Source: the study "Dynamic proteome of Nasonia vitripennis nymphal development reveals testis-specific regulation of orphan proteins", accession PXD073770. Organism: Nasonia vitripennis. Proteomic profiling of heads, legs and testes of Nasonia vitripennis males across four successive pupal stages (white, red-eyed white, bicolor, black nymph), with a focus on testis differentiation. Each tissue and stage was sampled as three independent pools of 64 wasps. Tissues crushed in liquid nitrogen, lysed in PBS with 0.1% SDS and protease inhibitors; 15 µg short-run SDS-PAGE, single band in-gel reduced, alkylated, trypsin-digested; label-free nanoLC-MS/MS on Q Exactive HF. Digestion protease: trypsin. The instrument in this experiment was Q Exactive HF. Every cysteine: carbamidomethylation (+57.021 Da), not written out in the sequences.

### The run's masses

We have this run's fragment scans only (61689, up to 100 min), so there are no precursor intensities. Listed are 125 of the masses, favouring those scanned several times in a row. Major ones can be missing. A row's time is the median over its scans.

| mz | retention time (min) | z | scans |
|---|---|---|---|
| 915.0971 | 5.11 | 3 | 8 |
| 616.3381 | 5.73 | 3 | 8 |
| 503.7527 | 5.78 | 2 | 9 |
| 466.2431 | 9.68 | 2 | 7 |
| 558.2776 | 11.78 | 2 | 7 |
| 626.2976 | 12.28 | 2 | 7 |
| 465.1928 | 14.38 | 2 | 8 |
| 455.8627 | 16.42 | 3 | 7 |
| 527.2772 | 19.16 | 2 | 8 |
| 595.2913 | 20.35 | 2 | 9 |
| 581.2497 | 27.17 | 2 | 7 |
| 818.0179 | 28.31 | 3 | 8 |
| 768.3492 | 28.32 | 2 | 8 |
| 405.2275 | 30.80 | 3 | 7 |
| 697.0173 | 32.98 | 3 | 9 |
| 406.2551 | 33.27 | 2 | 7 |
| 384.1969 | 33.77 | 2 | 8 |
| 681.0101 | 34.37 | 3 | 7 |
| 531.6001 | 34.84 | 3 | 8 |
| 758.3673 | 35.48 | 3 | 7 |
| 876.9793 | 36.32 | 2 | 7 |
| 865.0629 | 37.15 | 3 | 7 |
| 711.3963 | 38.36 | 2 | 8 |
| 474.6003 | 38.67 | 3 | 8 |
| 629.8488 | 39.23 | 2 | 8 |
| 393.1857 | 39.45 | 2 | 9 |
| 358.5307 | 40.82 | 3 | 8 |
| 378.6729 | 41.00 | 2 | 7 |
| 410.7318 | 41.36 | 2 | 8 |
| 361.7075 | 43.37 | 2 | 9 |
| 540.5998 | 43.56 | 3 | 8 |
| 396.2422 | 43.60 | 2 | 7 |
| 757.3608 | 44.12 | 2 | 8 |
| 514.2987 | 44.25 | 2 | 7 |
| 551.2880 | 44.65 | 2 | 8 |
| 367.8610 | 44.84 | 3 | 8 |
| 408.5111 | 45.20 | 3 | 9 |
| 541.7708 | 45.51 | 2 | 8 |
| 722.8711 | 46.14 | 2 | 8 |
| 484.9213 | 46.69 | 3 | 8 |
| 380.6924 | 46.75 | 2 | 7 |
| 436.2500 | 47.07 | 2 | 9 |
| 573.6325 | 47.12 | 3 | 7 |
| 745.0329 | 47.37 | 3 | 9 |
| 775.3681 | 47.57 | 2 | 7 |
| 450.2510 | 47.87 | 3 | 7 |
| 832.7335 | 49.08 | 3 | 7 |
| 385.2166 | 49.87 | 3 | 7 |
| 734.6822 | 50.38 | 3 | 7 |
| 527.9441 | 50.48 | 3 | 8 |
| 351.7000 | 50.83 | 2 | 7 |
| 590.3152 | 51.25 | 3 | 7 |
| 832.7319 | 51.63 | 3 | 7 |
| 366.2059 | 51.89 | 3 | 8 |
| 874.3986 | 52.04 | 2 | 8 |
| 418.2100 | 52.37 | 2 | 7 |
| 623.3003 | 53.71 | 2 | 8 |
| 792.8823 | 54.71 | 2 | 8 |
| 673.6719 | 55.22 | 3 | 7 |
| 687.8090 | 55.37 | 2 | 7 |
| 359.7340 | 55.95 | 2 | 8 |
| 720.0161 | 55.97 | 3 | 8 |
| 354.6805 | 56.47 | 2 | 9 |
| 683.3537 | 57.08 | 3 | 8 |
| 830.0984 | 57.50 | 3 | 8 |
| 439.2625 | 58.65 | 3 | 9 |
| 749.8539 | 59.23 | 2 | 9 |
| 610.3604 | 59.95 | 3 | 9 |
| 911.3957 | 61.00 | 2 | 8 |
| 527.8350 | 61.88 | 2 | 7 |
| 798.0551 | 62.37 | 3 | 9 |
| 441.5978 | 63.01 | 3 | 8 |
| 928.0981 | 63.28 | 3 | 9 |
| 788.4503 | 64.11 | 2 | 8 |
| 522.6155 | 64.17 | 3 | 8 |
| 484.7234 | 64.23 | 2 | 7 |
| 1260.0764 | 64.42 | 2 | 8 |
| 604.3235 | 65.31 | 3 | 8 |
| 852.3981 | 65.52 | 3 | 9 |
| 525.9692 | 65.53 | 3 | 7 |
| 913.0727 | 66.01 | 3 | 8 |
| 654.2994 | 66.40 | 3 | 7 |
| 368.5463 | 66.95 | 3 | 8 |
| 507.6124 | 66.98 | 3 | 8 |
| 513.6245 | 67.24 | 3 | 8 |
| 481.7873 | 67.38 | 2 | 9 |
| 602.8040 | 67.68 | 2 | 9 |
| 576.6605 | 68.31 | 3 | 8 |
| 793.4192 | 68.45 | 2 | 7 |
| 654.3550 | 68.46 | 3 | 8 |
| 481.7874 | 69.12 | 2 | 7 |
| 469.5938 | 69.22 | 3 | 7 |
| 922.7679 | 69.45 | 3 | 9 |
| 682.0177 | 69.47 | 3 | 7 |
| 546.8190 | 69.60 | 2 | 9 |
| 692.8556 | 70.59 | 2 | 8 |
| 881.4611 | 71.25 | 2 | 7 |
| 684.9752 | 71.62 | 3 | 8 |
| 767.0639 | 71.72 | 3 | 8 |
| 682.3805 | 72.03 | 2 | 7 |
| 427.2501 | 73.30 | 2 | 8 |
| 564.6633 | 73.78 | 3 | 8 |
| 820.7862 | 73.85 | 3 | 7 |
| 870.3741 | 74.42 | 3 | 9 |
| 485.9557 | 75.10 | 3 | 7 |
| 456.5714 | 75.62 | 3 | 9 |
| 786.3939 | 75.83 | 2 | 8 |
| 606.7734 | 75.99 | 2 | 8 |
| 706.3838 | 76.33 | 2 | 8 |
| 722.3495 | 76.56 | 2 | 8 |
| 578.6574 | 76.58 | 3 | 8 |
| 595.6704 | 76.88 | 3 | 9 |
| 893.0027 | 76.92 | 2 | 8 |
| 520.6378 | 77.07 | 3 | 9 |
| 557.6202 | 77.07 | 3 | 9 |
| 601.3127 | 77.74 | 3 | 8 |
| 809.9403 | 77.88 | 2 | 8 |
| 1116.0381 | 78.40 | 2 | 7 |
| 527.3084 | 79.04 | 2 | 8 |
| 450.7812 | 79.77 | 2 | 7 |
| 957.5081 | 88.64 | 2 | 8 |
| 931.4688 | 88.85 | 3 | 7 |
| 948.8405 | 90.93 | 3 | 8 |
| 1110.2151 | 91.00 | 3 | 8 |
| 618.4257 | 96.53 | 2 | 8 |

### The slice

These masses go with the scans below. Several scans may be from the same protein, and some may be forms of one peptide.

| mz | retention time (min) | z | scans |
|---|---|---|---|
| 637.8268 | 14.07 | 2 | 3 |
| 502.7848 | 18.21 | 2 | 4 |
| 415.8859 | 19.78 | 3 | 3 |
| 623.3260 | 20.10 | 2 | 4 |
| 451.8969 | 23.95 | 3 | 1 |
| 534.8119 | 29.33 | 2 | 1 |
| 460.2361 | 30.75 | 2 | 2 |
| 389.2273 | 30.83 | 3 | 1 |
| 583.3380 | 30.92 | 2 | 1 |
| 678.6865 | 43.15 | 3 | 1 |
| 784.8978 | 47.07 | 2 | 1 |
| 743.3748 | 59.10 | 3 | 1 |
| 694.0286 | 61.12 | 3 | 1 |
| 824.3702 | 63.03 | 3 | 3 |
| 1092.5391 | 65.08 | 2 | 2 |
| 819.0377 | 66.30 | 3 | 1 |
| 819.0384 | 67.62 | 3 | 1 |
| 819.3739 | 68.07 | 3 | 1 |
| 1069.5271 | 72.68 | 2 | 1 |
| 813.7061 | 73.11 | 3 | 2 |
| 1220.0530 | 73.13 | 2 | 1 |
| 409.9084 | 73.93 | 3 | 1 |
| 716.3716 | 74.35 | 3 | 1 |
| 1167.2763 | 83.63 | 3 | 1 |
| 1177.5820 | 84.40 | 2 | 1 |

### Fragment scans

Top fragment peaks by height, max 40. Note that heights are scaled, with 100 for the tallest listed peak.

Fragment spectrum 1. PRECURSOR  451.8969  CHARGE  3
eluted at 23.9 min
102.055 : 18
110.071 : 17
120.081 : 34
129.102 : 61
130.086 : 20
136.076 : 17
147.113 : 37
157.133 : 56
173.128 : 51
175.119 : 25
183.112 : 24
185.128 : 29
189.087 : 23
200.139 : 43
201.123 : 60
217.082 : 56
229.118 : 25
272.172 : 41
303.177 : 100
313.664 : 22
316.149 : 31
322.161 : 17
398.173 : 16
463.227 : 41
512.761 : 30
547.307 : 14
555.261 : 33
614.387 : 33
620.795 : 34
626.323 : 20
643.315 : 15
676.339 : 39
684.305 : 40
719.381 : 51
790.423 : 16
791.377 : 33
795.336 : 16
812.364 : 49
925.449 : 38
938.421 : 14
Top candidate: LSEVLQEHDQR (confidence 0.99)
Explained peaks: 102.055 -> immonium E | 110.071 -> immonium H | 173.128 -> a2+ | 175.119 -> y1+ | 183.112 -> b2-H2O+ | 189.087 -> int SE-CO | 201.123 -> b2+ | 217.082 -> int SE | 229.118 -> int EV | 303.177 -> y2+ | 316.149 -> int SEV | 398.173 -> y6-NH3++ | 463.227 -> y7++ | 512.761 -> y8++ | 555.261 -> y4+ | 620.795 -> y10++ | 684.305 -> y5+ | 795.336 -> y6-NH3+ | 812.364 -> y6+ | 925.449 -> y7+

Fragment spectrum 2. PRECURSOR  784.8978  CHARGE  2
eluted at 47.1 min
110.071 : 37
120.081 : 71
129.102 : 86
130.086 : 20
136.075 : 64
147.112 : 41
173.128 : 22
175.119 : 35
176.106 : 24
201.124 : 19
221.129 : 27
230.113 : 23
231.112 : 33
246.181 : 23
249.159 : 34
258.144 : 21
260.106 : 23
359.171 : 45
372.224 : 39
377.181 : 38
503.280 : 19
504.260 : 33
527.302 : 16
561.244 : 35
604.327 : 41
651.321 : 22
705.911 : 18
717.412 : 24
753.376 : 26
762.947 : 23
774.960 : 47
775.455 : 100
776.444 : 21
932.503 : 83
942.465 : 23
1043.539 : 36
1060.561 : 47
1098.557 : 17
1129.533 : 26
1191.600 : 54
Top candidate: FTQMQSQLTQEVK with an M+1 precursor (confidence 0.99)
Explained peaks: 120.081 -> immonium F | 129.102 -> y1-H2O+ | 130.086 -> y1-NH3+ | 147.112 -> y1+ | 221.129 -> a2+ | 230.113 -> int TQ | 231.112 -> b2-H2O+ | 246.181 -> y2+ | 260.106 -> int QM | 359.171 -> b3-H2O+ | 377.181 -> b3+ | 503.280 -> y4+ | 604.327 -> y5+ | 717.412 -> y6+ | 932.503 -> y8+ | 1043.539 -> y9-NH3+ | 1060.561 -> y9+ | 1191.600 -> y10+

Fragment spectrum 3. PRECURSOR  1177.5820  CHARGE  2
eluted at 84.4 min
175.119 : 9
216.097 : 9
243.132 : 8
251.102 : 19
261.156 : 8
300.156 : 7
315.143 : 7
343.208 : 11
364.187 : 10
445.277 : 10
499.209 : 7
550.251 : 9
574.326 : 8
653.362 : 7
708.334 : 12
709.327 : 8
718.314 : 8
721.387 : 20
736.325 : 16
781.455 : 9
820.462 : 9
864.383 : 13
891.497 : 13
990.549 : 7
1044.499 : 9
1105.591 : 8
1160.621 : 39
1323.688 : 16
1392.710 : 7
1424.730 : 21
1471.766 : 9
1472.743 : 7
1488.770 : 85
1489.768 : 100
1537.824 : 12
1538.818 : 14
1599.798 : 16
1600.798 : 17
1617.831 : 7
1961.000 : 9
Top candidate: SYIEGWQPSQADVAVFEALNK with an M+2 precursor (confidence 0.60); SYIEGWQPSQ(deam)ADVAVFEALNK with an M+1 precursor (confidence 0.40)
A deamidated peptide is hard to tell from a heavier isotope of the unmodified one.
Explained peaks (top candidate): 216.097 -> int SQ | 243.132 -> int IE | 251.102 -> b2+ | 261.156 -> y2+ | 300.156 -> int IEG | 315.143 -> int WQ | 364.187 -> b3+ | 445.277 -> y4+ | 550.251 -> b5+ | 574.326 -> y5+ | 708.334 -> a6+ | 718.314 -> b6-H2O+ | 721.387 -> y6+ | 736.325 -> b6+ | 820.462 -> y7+ | 864.383 -> b7+ | 891.497 -> y8+ | 990.549 -> y9+ | 1105.591 -> y10+ | 1488.770 -> y14+ | 1489.768 -> y14+ M+1 | 1599.798 -> y15-NH3+ | 1600.798 -> y15-NH3+ M+1

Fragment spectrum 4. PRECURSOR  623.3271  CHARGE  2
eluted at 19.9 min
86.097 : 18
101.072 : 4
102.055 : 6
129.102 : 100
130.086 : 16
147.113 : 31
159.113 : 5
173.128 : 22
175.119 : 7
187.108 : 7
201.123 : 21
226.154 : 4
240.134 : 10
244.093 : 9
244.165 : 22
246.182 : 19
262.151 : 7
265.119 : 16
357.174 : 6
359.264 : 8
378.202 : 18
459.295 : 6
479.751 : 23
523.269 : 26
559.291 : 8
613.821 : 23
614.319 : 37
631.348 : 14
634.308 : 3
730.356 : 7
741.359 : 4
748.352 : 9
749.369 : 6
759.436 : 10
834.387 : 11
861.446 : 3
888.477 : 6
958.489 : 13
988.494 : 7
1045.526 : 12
Top candidate: SISPLNKDESR (confidence 0.99)
Explained peaks: 86.097 -> immonium L/I | 102.055 -> immonium E | 173.128 -> a2+ | 175.119 -> y1+ | 201.123 -> b2+ | 262.151 -> y2+ | 479.751 -> y8++ | 523.269 -> y9++ | 614.319 -> prec-H2O++ | 634.308 -> y5+ | 730.356 -> y6-H2O+ | 748.352 -> y6+ | 861.446 -> y7+ | 958.489 -> y8+ | 1045.526 -> y9+

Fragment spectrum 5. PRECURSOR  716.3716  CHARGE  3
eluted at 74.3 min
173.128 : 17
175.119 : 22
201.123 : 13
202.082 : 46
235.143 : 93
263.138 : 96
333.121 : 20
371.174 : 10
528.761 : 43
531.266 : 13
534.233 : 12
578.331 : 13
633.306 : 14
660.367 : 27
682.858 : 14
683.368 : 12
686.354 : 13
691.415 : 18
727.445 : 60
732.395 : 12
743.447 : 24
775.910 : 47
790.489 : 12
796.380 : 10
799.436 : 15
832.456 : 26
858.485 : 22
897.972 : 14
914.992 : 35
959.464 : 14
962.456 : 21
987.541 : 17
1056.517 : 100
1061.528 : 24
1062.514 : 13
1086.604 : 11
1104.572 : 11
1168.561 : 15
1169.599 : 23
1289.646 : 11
Top candidate: SIDRETPYVVEMPLGVVSR (confidence 0.90)
Explained peaks: 173.128 -> a2+ | 175.119 -> y1+ | 201.123 -> b2+ | 531.266 -> b9++ | 727.445 -> y7+ | 858.485 -> y8+ | 962.456 -> b8+ | 1061.528 -> b9+ | 1086.604 -> y10+ | 1289.646 -> b11+

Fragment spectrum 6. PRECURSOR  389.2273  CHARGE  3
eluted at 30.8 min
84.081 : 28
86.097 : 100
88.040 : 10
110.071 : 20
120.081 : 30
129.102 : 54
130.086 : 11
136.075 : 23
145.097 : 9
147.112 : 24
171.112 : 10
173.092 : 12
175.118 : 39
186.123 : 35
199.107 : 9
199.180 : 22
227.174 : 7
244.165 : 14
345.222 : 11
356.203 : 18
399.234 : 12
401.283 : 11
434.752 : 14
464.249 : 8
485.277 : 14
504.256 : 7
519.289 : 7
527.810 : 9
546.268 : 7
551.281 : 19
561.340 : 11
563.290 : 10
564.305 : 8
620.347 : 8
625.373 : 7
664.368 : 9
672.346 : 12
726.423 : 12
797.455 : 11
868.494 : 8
Top candidate: VPTAATSHLLR (confidence 0.99)
Explained peaks: 86.097 -> immonium L/I | 110.071 -> immonium H | 175.118 -> y1+ | 356.203 -> y10+++ | 399.234 -> y7++ | 401.283 -> y3+ | 434.752 -> y8++ | 485.277 -> y9++ | 625.373 -> y5+ | 726.423 -> y6+ | 797.455 -> y7+ | 868.494 -> y8+

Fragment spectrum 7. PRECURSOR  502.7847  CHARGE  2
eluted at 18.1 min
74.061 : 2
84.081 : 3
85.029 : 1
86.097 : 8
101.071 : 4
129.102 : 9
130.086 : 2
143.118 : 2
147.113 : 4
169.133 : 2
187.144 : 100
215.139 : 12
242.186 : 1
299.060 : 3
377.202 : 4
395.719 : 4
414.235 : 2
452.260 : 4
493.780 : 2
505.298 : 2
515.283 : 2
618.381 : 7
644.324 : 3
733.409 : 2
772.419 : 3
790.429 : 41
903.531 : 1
Top candidate: TIGDLKTEK (confidence 0.99)
Explained peaks: 74.061 -> a1+ | 84.081 -> immonium K-NH3 | 86.097 -> immonium L/I | 129.102 -> y1-H2O+ | 130.086 -> y1-NH3+ | 147.113 -> y1+ | 187.144 -> a2+ | 215.139 -> b2+ | 242.186 -> int LK | 377.202 -> y3+ | 395.719 -> y7++ | 414.235 -> int GDLK | 452.260 -> y8++ | 493.780 -> prec-H2O++ | 505.298 -> y4+ | 618.381 -> y5+ | 733.409 -> y6+ | 772.419 -> y7-H2O+ | 790.429 -> y7+

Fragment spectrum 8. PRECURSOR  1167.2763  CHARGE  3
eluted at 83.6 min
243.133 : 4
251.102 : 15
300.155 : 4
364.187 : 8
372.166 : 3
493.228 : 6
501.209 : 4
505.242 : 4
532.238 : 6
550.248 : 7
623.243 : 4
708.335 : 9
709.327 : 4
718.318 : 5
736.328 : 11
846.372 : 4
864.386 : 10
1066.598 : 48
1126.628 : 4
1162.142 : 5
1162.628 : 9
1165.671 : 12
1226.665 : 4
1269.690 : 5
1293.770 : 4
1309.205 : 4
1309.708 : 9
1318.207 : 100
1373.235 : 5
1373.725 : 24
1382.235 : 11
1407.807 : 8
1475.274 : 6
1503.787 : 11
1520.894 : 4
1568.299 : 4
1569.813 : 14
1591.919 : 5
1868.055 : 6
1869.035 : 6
Top candidate: SYIEGWQPSQADVAVFEALNKVPTAATSHLLR with an M+1 precursor (confidence 0.99)
Explained peaks: 243.133 -> int IE | 251.102 -> b2+ | 300.155 -> int IEG | 364.187 -> b3+ | 372.166 -> int GWQ | 493.228 -> b4+ | 501.209 -> int EGWQ | 532.238 -> b5-H2O+ | 550.248 -> b5+ | 708.335 -> a6+ | 718.318 -> b6-H2O+ | 736.328 -> b6+ | 846.372 -> b7-H2O+ | 864.386 -> b7+ | 1066.598 -> y10+ | 1126.628 -> y21++ | 1162.142 -> y22++ | 1165.671 -> y11+ | 1269.690 -> y24++ | 1293.770 -> y12+ | 1309.205 -> y25-H2O++ | 1309.708 -> y25-NH3++ | 1318.207 -> y25++ | 1373.235 -> y26-H2O++ | 1373.725 -> y26-NH3++ | 1382.235 -> y26++ | 1407.807 -> y13+ | 1475.274 -> y27++ | 1503.787 -> y28++ | 1520.894 -> y14+ | 1568.299 -> y29++ | 1591.919 -> y15+ | 1868.055 -> y17+

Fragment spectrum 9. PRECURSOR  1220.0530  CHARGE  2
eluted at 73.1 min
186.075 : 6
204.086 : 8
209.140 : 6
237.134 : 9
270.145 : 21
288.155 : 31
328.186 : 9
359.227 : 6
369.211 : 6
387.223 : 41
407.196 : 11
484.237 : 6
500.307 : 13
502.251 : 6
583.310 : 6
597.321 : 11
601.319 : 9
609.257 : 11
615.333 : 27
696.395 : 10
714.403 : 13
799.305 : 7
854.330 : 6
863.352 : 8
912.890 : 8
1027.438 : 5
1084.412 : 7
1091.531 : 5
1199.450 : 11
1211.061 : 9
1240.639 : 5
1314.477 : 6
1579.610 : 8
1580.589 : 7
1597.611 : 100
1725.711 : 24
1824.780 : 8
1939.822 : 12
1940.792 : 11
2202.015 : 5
Top candidate: SSIVIDVKPWDDETNMSDMEK (confidence 0.99)
Explained peaks: 270.145 -> b3-H2O+ | 288.155 -> b3+ | 328.186 -> int VID | 359.227 -> a4+ | 369.211 -> b4-H2O+ | 387.223 -> b4+ | 407.196 -> y3+ | 500.307 -> b5+ | 597.321 -> b6-H2O+ | 609.257 -> y5+ | 615.333 -> b6+ | 696.395 -> b7-H2O+ | 714.403 -> b7+ | 799.305 -> y13++ | 854.330 -> y7+ | 863.352 -> y14++ | 912.890 -> y15++ | 1084.412 -> y9+ | 1199.450 -> y10+ | 1211.061 -> prec-H2O++ | 1240.639 -> b11+ | 1314.477 -> y11+ | 1579.610 -> y13-H2O+ | 1580.589 -> y13-NH3+ | 1597.611 -> y13+ | 1725.711 -> y14+ | 1824.780 -> y15+ | 1939.822 -> y16+

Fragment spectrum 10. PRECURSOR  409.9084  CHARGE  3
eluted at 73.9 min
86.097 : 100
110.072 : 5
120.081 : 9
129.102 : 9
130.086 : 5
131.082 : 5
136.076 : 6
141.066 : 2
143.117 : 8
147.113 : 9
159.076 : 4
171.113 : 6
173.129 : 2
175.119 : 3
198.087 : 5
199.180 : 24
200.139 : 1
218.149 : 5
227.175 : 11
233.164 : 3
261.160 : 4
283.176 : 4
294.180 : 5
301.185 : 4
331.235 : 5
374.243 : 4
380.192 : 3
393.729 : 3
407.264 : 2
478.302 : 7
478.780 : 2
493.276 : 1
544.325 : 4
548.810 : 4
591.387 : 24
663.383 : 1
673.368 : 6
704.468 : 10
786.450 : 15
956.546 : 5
Top candidate: IGTGILEHLFK (confidence 0.99)
Explained peaks: 86.097 -> immonium L/I | 110.072 -> immonium H | 120.081 -> immonium F | 129.102 -> y1-H2O+ | 130.086 -> y1-NH3+ | 131.082 -> int GT-CO | 141.066 -> int GT-H2O | 143.117 -> a2+ | 147.113 -> y1+ | 159.076 -> int GT | 171.113 -> b2+ | 199.180 -> int IL-CO | 227.175 -> int IL | 233.164 -> int LF-CO | 261.160 -> int LF | 294.180 -> y2+ | 380.192 -> int LEH | 393.729 -> y6++ | 407.264 -> y3+ | 478.780 -> y8++ | 493.276 -> int ILEH | 544.325 -> y4+ | 548.810 -> y10-H2O++ | 673.368 -> y5+ | 786.450 -> y6+ | 956.546 -> y8+

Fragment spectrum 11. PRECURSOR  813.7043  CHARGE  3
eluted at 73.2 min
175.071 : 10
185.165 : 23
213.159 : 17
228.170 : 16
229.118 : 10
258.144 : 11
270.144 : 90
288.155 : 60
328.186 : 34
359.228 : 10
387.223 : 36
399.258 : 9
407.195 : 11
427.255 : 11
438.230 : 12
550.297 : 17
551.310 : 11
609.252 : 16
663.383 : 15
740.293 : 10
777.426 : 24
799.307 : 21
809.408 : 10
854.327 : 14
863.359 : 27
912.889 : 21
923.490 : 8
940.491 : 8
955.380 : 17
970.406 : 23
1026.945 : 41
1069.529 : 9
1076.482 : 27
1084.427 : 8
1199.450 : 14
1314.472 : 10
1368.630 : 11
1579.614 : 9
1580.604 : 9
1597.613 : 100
The same neutral mass as scan 9, in a different charge state and at about the same time. Shared peaks include scan 9's y7+, y9+, y10+, y11+, y13+, y13++, y14++ and y15++.
Top candidate: SSIVIDVKPWDDETNMSDMEK (confidence 0.99)
Explained peaks: 175.071 -> b2+ | 185.165 -> int IV-CO | 213.159 -> int IV | 228.170 -> int VK | 229.118 -> int ID | 258.144 -> y2-H2O+ | 270.144 -> b3-H2O+ | 288.155 -> b3+ | 328.186 -> int VID | 359.228 -> a4+ | 387.223 -> b4+ | 407.195 -> y3+ | 427.255 -> int VIDV | 609.252 -> y5+ | 740.293 -> y6+ | 799.307 -> y13++ | 854.327 -> y7+ | 863.359 -> y14++ | 912.889 -> y15++ | 955.380 -> y8+ | 970.406 -> y16++ | 1026.945 -> y17++ | 1076.482 -> y18++ | 1084.427 -> y9+ | 1199.450 -> y10+ | 1314.472 -> y11+ | 1579.614 -> y13-H2O+ | 1580.604 -> y13-H2O+ M+1 | 1597.613 -> y13+
Probably mixed in: HVAELLNYESDDQLEELYQK (3+), giving 438.230 -> y3+ | 550.297 -> b5+ | 663.383 -> b6+ | 777.426 -> b7+ | 809.408 -> y6+ | 940.491 -> b8+ | 1069.529 -> b9+

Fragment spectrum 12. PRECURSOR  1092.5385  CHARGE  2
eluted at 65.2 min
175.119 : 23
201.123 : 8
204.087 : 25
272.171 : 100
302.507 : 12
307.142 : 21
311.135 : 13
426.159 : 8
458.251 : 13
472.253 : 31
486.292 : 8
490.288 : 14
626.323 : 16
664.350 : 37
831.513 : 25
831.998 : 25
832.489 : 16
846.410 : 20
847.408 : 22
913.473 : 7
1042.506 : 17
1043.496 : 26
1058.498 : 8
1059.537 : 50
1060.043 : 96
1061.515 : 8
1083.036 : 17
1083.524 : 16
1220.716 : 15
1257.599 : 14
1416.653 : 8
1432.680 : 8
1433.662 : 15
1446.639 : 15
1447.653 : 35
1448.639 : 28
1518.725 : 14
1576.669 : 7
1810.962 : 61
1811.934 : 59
Top candidate: NLTEDQLLAECGITNSIHR (confidence 0.60)
Explained peaks: 175.119 -> y1+ | 1083.524 -> prec-H2O++ | 1257.599 -> y11+

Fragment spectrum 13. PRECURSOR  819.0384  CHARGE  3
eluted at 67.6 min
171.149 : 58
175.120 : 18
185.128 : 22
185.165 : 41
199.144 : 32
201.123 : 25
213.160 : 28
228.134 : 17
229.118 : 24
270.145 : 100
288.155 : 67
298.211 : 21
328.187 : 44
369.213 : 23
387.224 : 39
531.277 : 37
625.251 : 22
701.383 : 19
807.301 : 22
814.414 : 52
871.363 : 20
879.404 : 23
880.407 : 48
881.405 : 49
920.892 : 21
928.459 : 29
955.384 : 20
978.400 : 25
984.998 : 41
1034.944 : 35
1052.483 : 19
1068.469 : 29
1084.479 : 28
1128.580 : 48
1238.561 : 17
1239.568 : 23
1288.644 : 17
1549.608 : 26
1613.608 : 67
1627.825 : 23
Against scan 9, the neutral mass is about 16.00 Da heavier. The peaks in common include scan 9's b3+ and b4+. Moved by the same mass, divided by the ion's charge: scan 9's y5+ to 625.251, y13+ to 1613.608, y13++ to 807.301, y14++ to 871.363, y15++ to 920.892.
Top candidate: SSIVIDVKPWDDETNMSDM(ox)EK (confidence 0.85)
Explained peaks: 270.145 -> b3-H2O+ | 288.155 -> b3+ | 328.187 -> int VID | 369.213 -> b4-H2O+ | 387.224 -> b4+ | 625.251 -> y5+ | 807.301 -> y13++ | 871.363 -> y14++ | 920.892 -> y15++ | 978.400 -> y16++ | 1034.944 -> y17++ | 1052.483 -> y18-CH4SO++ | 1084.479 -> y18++ | 1549.608 -> y13-CH4SO+ | 1613.608 -> y13+

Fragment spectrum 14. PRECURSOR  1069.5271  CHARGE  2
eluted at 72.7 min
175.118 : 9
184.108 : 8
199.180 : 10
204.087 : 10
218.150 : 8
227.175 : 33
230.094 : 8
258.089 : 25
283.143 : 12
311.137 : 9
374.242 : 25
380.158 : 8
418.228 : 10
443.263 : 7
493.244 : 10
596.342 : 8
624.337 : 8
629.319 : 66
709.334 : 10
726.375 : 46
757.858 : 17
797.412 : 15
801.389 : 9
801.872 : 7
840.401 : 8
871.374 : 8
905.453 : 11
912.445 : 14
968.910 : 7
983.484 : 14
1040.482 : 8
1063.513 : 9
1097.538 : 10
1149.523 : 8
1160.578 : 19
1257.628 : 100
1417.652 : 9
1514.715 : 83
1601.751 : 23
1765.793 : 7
Top candidate: LLFYSPCPPSATESAVAEAK (confidence 0.99)
Explained peaks: 199.180 -> a2+ | 218.150 -> y2+ | 227.175 -> b2+ | 230.094 -> int PC-CO | 258.089 -> int PC | 283.143 -> int FY-CO | 311.137 -> int FY | 374.242 -> b3+ | 418.228 -> y4+ | 596.342 -> a5+ | 624.337 -> b5+ | 629.319 -> y13++ | 709.334 -> y14++ | 757.858 -> y15++ | 905.453 -> y9+ | 1063.513 -> y11+ | 1160.578 -> y12+ | 1257.628 -> y13+ | 1417.652 -> y14+ | 1514.715 -> y15+ | 1601.751 -> y16+

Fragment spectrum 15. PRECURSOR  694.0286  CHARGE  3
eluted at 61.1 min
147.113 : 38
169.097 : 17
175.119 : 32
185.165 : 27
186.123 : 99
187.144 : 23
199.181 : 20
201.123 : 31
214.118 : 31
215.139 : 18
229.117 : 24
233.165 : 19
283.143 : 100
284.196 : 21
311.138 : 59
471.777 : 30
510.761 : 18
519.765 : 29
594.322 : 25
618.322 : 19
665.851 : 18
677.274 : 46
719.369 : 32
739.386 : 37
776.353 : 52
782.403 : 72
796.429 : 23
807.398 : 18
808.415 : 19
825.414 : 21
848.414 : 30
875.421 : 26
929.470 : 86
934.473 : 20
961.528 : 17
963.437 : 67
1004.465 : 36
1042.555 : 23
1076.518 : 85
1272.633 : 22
Top candidate: NVTKDHITEIFSTYGNIK (confidence 0.90)
Explained peaks: 147.113 -> y1+ | 186.123 -> a2+ | 214.118 -> b2+ | 510.761 -> b9-H2O++ | 519.765 -> b9++ | 594.322 -> y5+ | 782.403 -> y7+ | 825.414 -> b14++ | 929.470 -> y8+ | 1042.555 -> y9+

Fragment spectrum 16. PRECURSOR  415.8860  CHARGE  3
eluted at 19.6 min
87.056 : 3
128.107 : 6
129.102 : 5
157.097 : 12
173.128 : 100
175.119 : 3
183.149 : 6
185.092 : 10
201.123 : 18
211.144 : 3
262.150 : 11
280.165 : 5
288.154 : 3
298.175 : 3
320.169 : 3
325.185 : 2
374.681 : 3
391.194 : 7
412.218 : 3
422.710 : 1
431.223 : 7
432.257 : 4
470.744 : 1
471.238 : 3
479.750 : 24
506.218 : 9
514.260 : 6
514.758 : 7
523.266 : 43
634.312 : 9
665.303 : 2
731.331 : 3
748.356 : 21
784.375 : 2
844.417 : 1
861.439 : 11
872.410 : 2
The same neutral mass as scan 4, at another charge and at about the same time. The peaks in common include that scan's b2+, y1+, y2+, y5+, y6+, y7+, y8++ and y9++.
Top candidate: SISPLNKDESR (confidence 0.99)
Explained peaks: 87.056 -> immonium N | 157.097 -> int SP-CO | 173.128 -> a2+ | 175.119 -> y1+ | 183.149 -> int PL-CO | 185.092 -> int SP | 201.123 -> b2+ | 211.144 -> int PL | 262.150 -> y2+ | 280.165 -> int ISP-H2O | 288.154 -> b3+ | 298.175 -> int ISP | 320.169 -> y8+++ | 325.185 -> int PLN | 374.681 -> y6++ | 391.194 -> y3+ | 412.218 -> int SPLN | 422.710 -> y7-NH3++ | 431.223 -> y7++ | 470.744 -> y8-H2O++ | 471.238 -> y8-NH3++ | 479.750 -> y8++ | 506.218 -> y4+ | 514.260 -> y9-H2O++ | 514.758 -> y9-NH3++ | 523.266 -> y9++ | 634.312 -> y5+ | 731.331 -> y6-NH3+ | 748.356 -> y6+ | 844.417 -> y7-NH3+ | 861.439 -> y7+

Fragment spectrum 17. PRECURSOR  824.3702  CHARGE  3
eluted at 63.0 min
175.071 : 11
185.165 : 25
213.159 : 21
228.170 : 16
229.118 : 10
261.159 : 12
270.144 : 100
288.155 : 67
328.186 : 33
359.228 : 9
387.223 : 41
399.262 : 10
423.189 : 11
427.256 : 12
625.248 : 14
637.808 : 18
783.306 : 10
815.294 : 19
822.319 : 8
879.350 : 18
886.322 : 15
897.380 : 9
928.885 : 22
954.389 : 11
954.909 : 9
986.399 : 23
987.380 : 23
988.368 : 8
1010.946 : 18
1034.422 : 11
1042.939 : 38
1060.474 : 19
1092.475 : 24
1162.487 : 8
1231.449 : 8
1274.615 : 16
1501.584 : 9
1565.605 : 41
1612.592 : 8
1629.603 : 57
Relative to scan 13, the neutral mass is about 16.00 Da heavier. The peaks in common include that scan's b3+, b4+ and y5+. Shifted by that mass, divided by the ion's charge: scan 13's y13+ to 1629.603, y14++ to 879.350, y15++ to 928.885, y16++ to 986.399, y17++ to 1042.939.
Top candidate: SSIVIDVKPWDDETNM(ox)SDM(ox)EK (confidence 0.99)
Explained peaks: 175.071 -> b2+ | 185.165 -> int IV-CO | 213.159 -> int IV | 228.170 -> int VK | 229.118 -> int ID | 270.144 -> b3-H2O+ | 288.155 -> b3+ | 328.186 -> int VID | 359.228 -> a4+ | 387.223 -> b4+ | 423.189 -> y3+ | 427.256 -> int VIDV | 625.248 -> y5+ | 879.350 -> y14++ | 886.322 -> y7+ | 928.885 -> y15++ | 986.399 -> y16++ | 987.380 -> y8+ | 1010.946 -> y17-CH4SO++ | 1034.422 -> y17-NH3++ | 1042.939 -> y17++ | 1060.474 -> y18-CH4SO++ | 1092.475 -> y18++ | 1231.449 -> y10+ | 1565.605 -> y13-CH4SO+ | 1629.603 -> y13+

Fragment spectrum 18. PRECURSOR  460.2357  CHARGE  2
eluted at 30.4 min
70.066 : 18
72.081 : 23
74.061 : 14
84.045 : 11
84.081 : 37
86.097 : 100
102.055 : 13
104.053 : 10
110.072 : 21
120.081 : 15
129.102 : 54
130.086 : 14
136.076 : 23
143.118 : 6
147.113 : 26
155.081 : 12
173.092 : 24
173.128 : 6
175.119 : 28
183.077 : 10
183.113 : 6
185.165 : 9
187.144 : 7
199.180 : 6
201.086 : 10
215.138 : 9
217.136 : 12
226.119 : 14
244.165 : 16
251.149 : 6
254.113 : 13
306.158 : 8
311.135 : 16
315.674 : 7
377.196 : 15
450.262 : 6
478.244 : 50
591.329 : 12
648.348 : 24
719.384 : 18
Top candidate: EAAGLTAMR (confidence 0.99)
Explained peaks: 74.061 -> immonium T | 84.045 -> immonium E-H2O | 86.097 -> immonium L/I | 102.055 -> a1+ | 104.053 -> immonium M | 173.092 -> a2+ | 175.119 -> y1+ | 183.077 -> b2-H2O+ | 187.144 -> int LT-CO | 201.086 -> b2+ | 215.138 -> int LT | 254.113 -> b3-H2O+ | 306.158 -> y2+ | 311.135 -> b4-H2O+ | 315.674 -> y6-H2O++ | 377.196 -> y3+ | 478.244 -> y4+ | 591.329 -> y5+ | 648.348 -> y6+ | 719.384 -> y7+

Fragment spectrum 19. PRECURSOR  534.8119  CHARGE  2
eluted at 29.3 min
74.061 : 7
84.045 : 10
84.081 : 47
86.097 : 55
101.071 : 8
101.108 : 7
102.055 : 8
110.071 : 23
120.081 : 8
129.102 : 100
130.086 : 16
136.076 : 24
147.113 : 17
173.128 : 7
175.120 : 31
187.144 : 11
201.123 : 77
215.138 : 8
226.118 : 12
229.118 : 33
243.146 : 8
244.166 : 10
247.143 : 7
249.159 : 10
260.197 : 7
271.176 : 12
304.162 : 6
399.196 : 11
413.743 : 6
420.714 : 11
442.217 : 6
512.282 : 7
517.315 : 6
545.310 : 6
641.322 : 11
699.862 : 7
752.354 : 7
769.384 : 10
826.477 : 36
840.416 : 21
Top candidate: KNPALAAIDR (confidence 0.90)
Explained peaks: 84.081 -> immonium K-NH3 | 86.097 -> immonium L/I | 101.108 -> a1+ | 175.120 -> y1+ | 226.118 -> b2-NH3+ | 243.146 -> b2+ | 413.743 -> y8++ | 545.310 -> y5+ | 826.477 -> y8+

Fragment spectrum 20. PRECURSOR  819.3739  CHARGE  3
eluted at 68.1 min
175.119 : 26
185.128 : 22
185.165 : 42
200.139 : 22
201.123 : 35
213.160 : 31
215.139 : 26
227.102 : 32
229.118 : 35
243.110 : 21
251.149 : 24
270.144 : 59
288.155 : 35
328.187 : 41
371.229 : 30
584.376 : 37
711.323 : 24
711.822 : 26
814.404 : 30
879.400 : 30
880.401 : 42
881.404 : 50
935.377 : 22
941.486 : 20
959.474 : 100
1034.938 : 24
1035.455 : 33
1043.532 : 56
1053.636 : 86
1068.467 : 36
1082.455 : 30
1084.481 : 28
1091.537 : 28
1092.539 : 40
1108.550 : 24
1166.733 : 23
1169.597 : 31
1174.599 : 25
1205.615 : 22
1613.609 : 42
Top candidate: SSIVIDVKPWDDETNMSDM(ox)EK with an M+1 precursor (confidence 0.30); SSIVIDVKPWDDETNM(ox)SDMEK with an M+1 precursor (confidence 0.25); SSIVIDVKPW(ox)DDETNMSDMEK with an M+1 precursor (confidence 0.05)
Positional isomers that this scan does not fully resolve.
Explained peaks (top candidate): 270.144 -> b3-H2O+ | 288.155 -> b3+ | 1034.938 -> y17++ | 1084.481 -> y18++ | 1613.609 -> y13+

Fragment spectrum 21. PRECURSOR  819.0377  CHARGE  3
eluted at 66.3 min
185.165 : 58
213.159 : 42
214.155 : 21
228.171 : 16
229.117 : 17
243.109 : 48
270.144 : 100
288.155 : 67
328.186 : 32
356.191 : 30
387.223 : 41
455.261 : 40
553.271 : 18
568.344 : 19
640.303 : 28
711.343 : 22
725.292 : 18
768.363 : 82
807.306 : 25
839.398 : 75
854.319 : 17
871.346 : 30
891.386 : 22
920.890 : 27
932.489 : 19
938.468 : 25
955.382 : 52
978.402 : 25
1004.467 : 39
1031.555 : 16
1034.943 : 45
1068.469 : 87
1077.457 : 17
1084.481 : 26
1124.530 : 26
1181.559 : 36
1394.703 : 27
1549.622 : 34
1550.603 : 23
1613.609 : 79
Top candidate: SSIVIDVKPWDDETNMSDM(ox)EK (confidence 0.45); SSIVIDVKPWDDETNM(ox)SDMEK (confidence 0.40)
Positional isomers that this scan does not fully resolve.
Explained peaks (top candidate): 270.144 -> b3-H2O+ | 288.155 -> b3+ | 328.186 -> int VID | 387.223 -> b4+ | 807.306 -> y13++ | 920.890 -> y15++ | 978.402 -> y16++ | 1034.943 -> y17++ | 1084.481 -> y18++ | 1613.609 -> y13+

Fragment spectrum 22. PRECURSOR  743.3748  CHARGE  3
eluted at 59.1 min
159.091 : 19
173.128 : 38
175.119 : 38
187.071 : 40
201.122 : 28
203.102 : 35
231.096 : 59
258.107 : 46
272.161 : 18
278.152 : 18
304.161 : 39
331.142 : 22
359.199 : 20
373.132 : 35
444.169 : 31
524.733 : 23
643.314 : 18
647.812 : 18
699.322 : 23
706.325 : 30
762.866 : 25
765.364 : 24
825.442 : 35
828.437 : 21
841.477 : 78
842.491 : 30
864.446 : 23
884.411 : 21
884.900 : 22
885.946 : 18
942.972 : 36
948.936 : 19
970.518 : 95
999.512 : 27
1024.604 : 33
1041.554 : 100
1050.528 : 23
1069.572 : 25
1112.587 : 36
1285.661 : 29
Top candidate: TEINDSALDSIHQNTITSIR (confidence 0.90)
Explained peaks: 175.119 -> y1+ | 203.102 -> a2+ | 231.096 -> b2+ | 828.437 -> y15++ | 885.946 -> y16++ | 942.972 -> y17++ | 999.512 -> y18++ | 1069.572 -> y9+
Probably mixed in: ADADAAEVPLIDER (2+), giving 187.071 -> b2+ | 258.107 -> b3+ | 304.161 -> y2+ | 373.132 -> b4+ | 444.169 -> b5+ | 841.477 -> y7+ | 970.518 -> y8+ | 1041.554 -> y9+ | 1112.587 -> y10+

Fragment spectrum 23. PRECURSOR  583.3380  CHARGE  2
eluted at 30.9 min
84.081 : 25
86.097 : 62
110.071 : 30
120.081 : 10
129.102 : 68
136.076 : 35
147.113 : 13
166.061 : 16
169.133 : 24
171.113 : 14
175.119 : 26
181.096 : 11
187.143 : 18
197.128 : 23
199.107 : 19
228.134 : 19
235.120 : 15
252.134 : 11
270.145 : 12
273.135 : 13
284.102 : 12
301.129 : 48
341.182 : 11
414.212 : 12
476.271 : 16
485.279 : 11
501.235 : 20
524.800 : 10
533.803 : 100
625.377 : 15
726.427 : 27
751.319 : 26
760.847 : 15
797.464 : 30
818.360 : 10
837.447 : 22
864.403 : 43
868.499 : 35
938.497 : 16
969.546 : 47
Same neutral mass as scan 6, at another charge and at about the same time. The peaks in common include that scan's y1+, y5+, y6+, y7+, y8+ and y9++.
Top candidate: VPTAATSHLLR (confidence 0.99)
Explained peaks: 86.097 -> immonium L/I | 110.071 -> immonium H | 169.133 -> a2+ | 171.113 -> int PT-CO | 175.119 -> y1+ | 181.096 -> int PT-H2O | 197.128 -> b2+ | 199.107 -> int PT | 252.134 -> int PTA-H2O | 270.145 -> int PTA | 341.182 -> int PTAA | 476.271 -> y9-H2O++ | 485.279 -> y9++ | 524.800 -> y10-H2O++ | 533.803 -> y10++ | 625.377 -> y5+ | 726.427 -> y6+ | 797.464 -> y7+ | 868.499 -> y8+ | 969.546 -> y9+

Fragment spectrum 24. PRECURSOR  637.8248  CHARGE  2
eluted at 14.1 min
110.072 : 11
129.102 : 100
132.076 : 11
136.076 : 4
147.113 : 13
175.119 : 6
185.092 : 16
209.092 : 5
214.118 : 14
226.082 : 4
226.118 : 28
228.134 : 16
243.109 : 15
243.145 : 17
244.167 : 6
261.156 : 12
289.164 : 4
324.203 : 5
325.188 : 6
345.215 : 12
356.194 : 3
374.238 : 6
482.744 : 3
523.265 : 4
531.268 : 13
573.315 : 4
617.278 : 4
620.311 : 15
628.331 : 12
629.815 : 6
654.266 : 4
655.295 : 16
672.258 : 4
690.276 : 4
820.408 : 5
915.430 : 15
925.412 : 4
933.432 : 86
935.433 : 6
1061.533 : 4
Top candidate: VNKPSSEMGTPK (confidence 0.90)
Explained peaks: 129.102 -> y1-H2O+ | 147.113 -> y1+ | 214.118 -> b2+ | 244.167 -> y2+ | 324.203 -> b3-H2O+ | 325.188 -> b3-NH3+ | 345.215 -> y3+ | 531.268 -> y10++ | 915.430 -> y9-H2O+ | 933.432 -> y9+ | 1061.533 -> y10+

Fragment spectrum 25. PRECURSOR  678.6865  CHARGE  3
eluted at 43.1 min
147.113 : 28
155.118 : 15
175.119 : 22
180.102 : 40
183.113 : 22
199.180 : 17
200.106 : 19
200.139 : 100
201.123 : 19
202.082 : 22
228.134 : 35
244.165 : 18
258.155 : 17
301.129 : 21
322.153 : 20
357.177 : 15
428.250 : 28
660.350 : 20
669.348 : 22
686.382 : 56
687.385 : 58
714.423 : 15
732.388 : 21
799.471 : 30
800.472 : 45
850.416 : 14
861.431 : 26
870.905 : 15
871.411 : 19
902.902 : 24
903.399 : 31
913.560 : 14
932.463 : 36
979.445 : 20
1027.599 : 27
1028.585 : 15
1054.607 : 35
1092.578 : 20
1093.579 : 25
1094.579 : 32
Top candidate: SNETVLKESIAENQETIK with an M+1 precursor (confidence 0.90)
Explained peaks: 147.113 -> y1+ | 202.082 -> b2+ | 732.388 -> y6+ | 861.431 -> y7+ | 932.463 -> y8+

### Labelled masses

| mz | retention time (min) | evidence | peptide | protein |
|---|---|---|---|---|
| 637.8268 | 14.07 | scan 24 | VNKPSSEMGTPK | Transforming acidic coiled-coil-containing protein C-terminal domain-containing protein (A0A7M7LSB7) |
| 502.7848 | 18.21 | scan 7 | TIGDLKTEK | Elongation factor 1-beta (A0A7M7G5E6) |
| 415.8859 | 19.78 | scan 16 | SISPLNKDESR | Elongation factor 1-beta (A0A7M7G5E6) |
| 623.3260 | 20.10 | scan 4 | SISPLNKDESR | Elongation factor 1-beta (A0A7M7G5E6) |
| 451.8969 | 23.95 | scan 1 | LSEVLQEHDQR | Actin-related protein 2/3 complex subunit (A0A7M7M205) |
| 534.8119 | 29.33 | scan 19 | KNPALAAIDR | Transforming acidic coiled-coil-containing protein C-terminal domain-containing protein (A0A7M7LSB7) |
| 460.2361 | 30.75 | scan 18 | EAAGLTAMR | Actin-related protein 2/3 complex subunit (A0A7M7M205) |
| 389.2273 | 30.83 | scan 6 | VPTAATSHLLR | Elongation factor 1-beta (A0A7M7G5E6) |
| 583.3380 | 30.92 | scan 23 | VPTAATSHLLR | Elongation factor 1-beta (A0A7M7G5E6) |
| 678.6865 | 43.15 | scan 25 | SNETVLKESIAENQETIK with an M+1 precursor | Transforming acidic coiled-coil-containing protein C-terminal domain-containing protein (A0A7M7LSB7) |
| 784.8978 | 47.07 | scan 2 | FTQMQSQLTQEVK with an M+1 precursor | Transforming acidic coiled-coil-containing protein C-terminal domain-containing protein (A0A7M7LSB7) |
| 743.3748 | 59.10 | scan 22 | TEINDSALDSIHQNTITSIR | Actin-related protein 2/3 complex subunit (A0A7M7M205) |
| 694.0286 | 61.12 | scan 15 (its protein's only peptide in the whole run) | NVTKDHITEIFSTYGNIK | RRM domain-containing protein (A0A7M7QN73) (rests on one peptide) |
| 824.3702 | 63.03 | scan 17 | SSIVIDVKPWDDETNM(ox)SDM(ox)EK | Elongation factor 1-beta (A0A7M7G5E6) |
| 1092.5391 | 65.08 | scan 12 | NLTEDQLLAECGITNSIHR (uncertain) | ADP-ribosyl cyclase/cyclic ADP-ribose hydrolase (A0A7M7Q3Z8), if the peptide is right |
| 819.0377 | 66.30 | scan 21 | SSIVIDVKPWDDETNMSDM(ox)EK (site uncertain) | Elongation factor 1-beta (A0A7M7G5E6) |
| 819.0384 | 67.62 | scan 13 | SSIVIDVKPWDDETNMSDM(ox)EK | Elongation factor 1-beta (A0A7M7G5E6) |
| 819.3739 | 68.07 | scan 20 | SSIVIDVKPWDDETNMSDM(ox)EK with an M+1 precursor (only a guess) | Elongation factor 1-beta (A0A7M7G5E6), if the peptide is right |
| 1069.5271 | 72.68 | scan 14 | LLFYSPCPPSATESAVAEAK | Transforming acidic coiled-coil-containing protein C-terminal domain-containing protein (A0A7M7LSB7) |
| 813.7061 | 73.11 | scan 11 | SSIVIDVKPWDDETNMSDMEK | Elongation factor 1-beta (A0A7M7G5E6) |
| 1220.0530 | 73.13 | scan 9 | SSIVIDVKPWDDETNMSDMEK | Elongation factor 1-beta (A0A7M7G5E6) |
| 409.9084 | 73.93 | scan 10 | IGTGILEHLFK | ADP-ribosyl cyclase/cyclic ADP-ribose hydrolase (A0A7M7Q3Z8) |
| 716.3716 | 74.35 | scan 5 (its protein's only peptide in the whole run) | SIDRETPYVVEMPLGVVSR | phosphatidylinositol-3,5-bisphosphate 3-phosphatase (A0A7M7IPQ0) (rests on one peptide) |
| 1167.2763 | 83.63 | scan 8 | SYIEGWQPSQADVAVFEALNKVPTAATSHLLR with an M+1 precursor | Elongation factor 1-beta (A0A7M7G5E6) |
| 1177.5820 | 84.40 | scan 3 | SYIEGWQPSQADVAVFEALNK with an M+2 precursor (uncertain) | Elongation factor 1-beta (A0A7M7G5E6) |

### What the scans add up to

- Scans 1, 18 and 22: 3 peptides of Actin-related protein 2/3 complex subunit (100118079, A0A7M7M205). These scans cover residues 45-55, 296-304 and 315-334 of its 368 residues.
- Scans 2, 14, 19, 24 and 25: 5 peptides of Transforming acidic coiled-coil-containing protein C-terminal domain-containing protein (100114802, A0A7M7LSB7). These scans cover residues 812-853, 921-933 and 1007-1024 of its 1102 residues.
- Scans 3, 4, 6, 7, 8, 9, 11, 13, 16, 17, 21 and 23: 6 peptides of Elongation factor 1-beta (A0A7M7G5E6). These scans cover residues 2-10, 23-54, 72-82 and 133-153 of its 218 residues. Scan 20 may belong here too.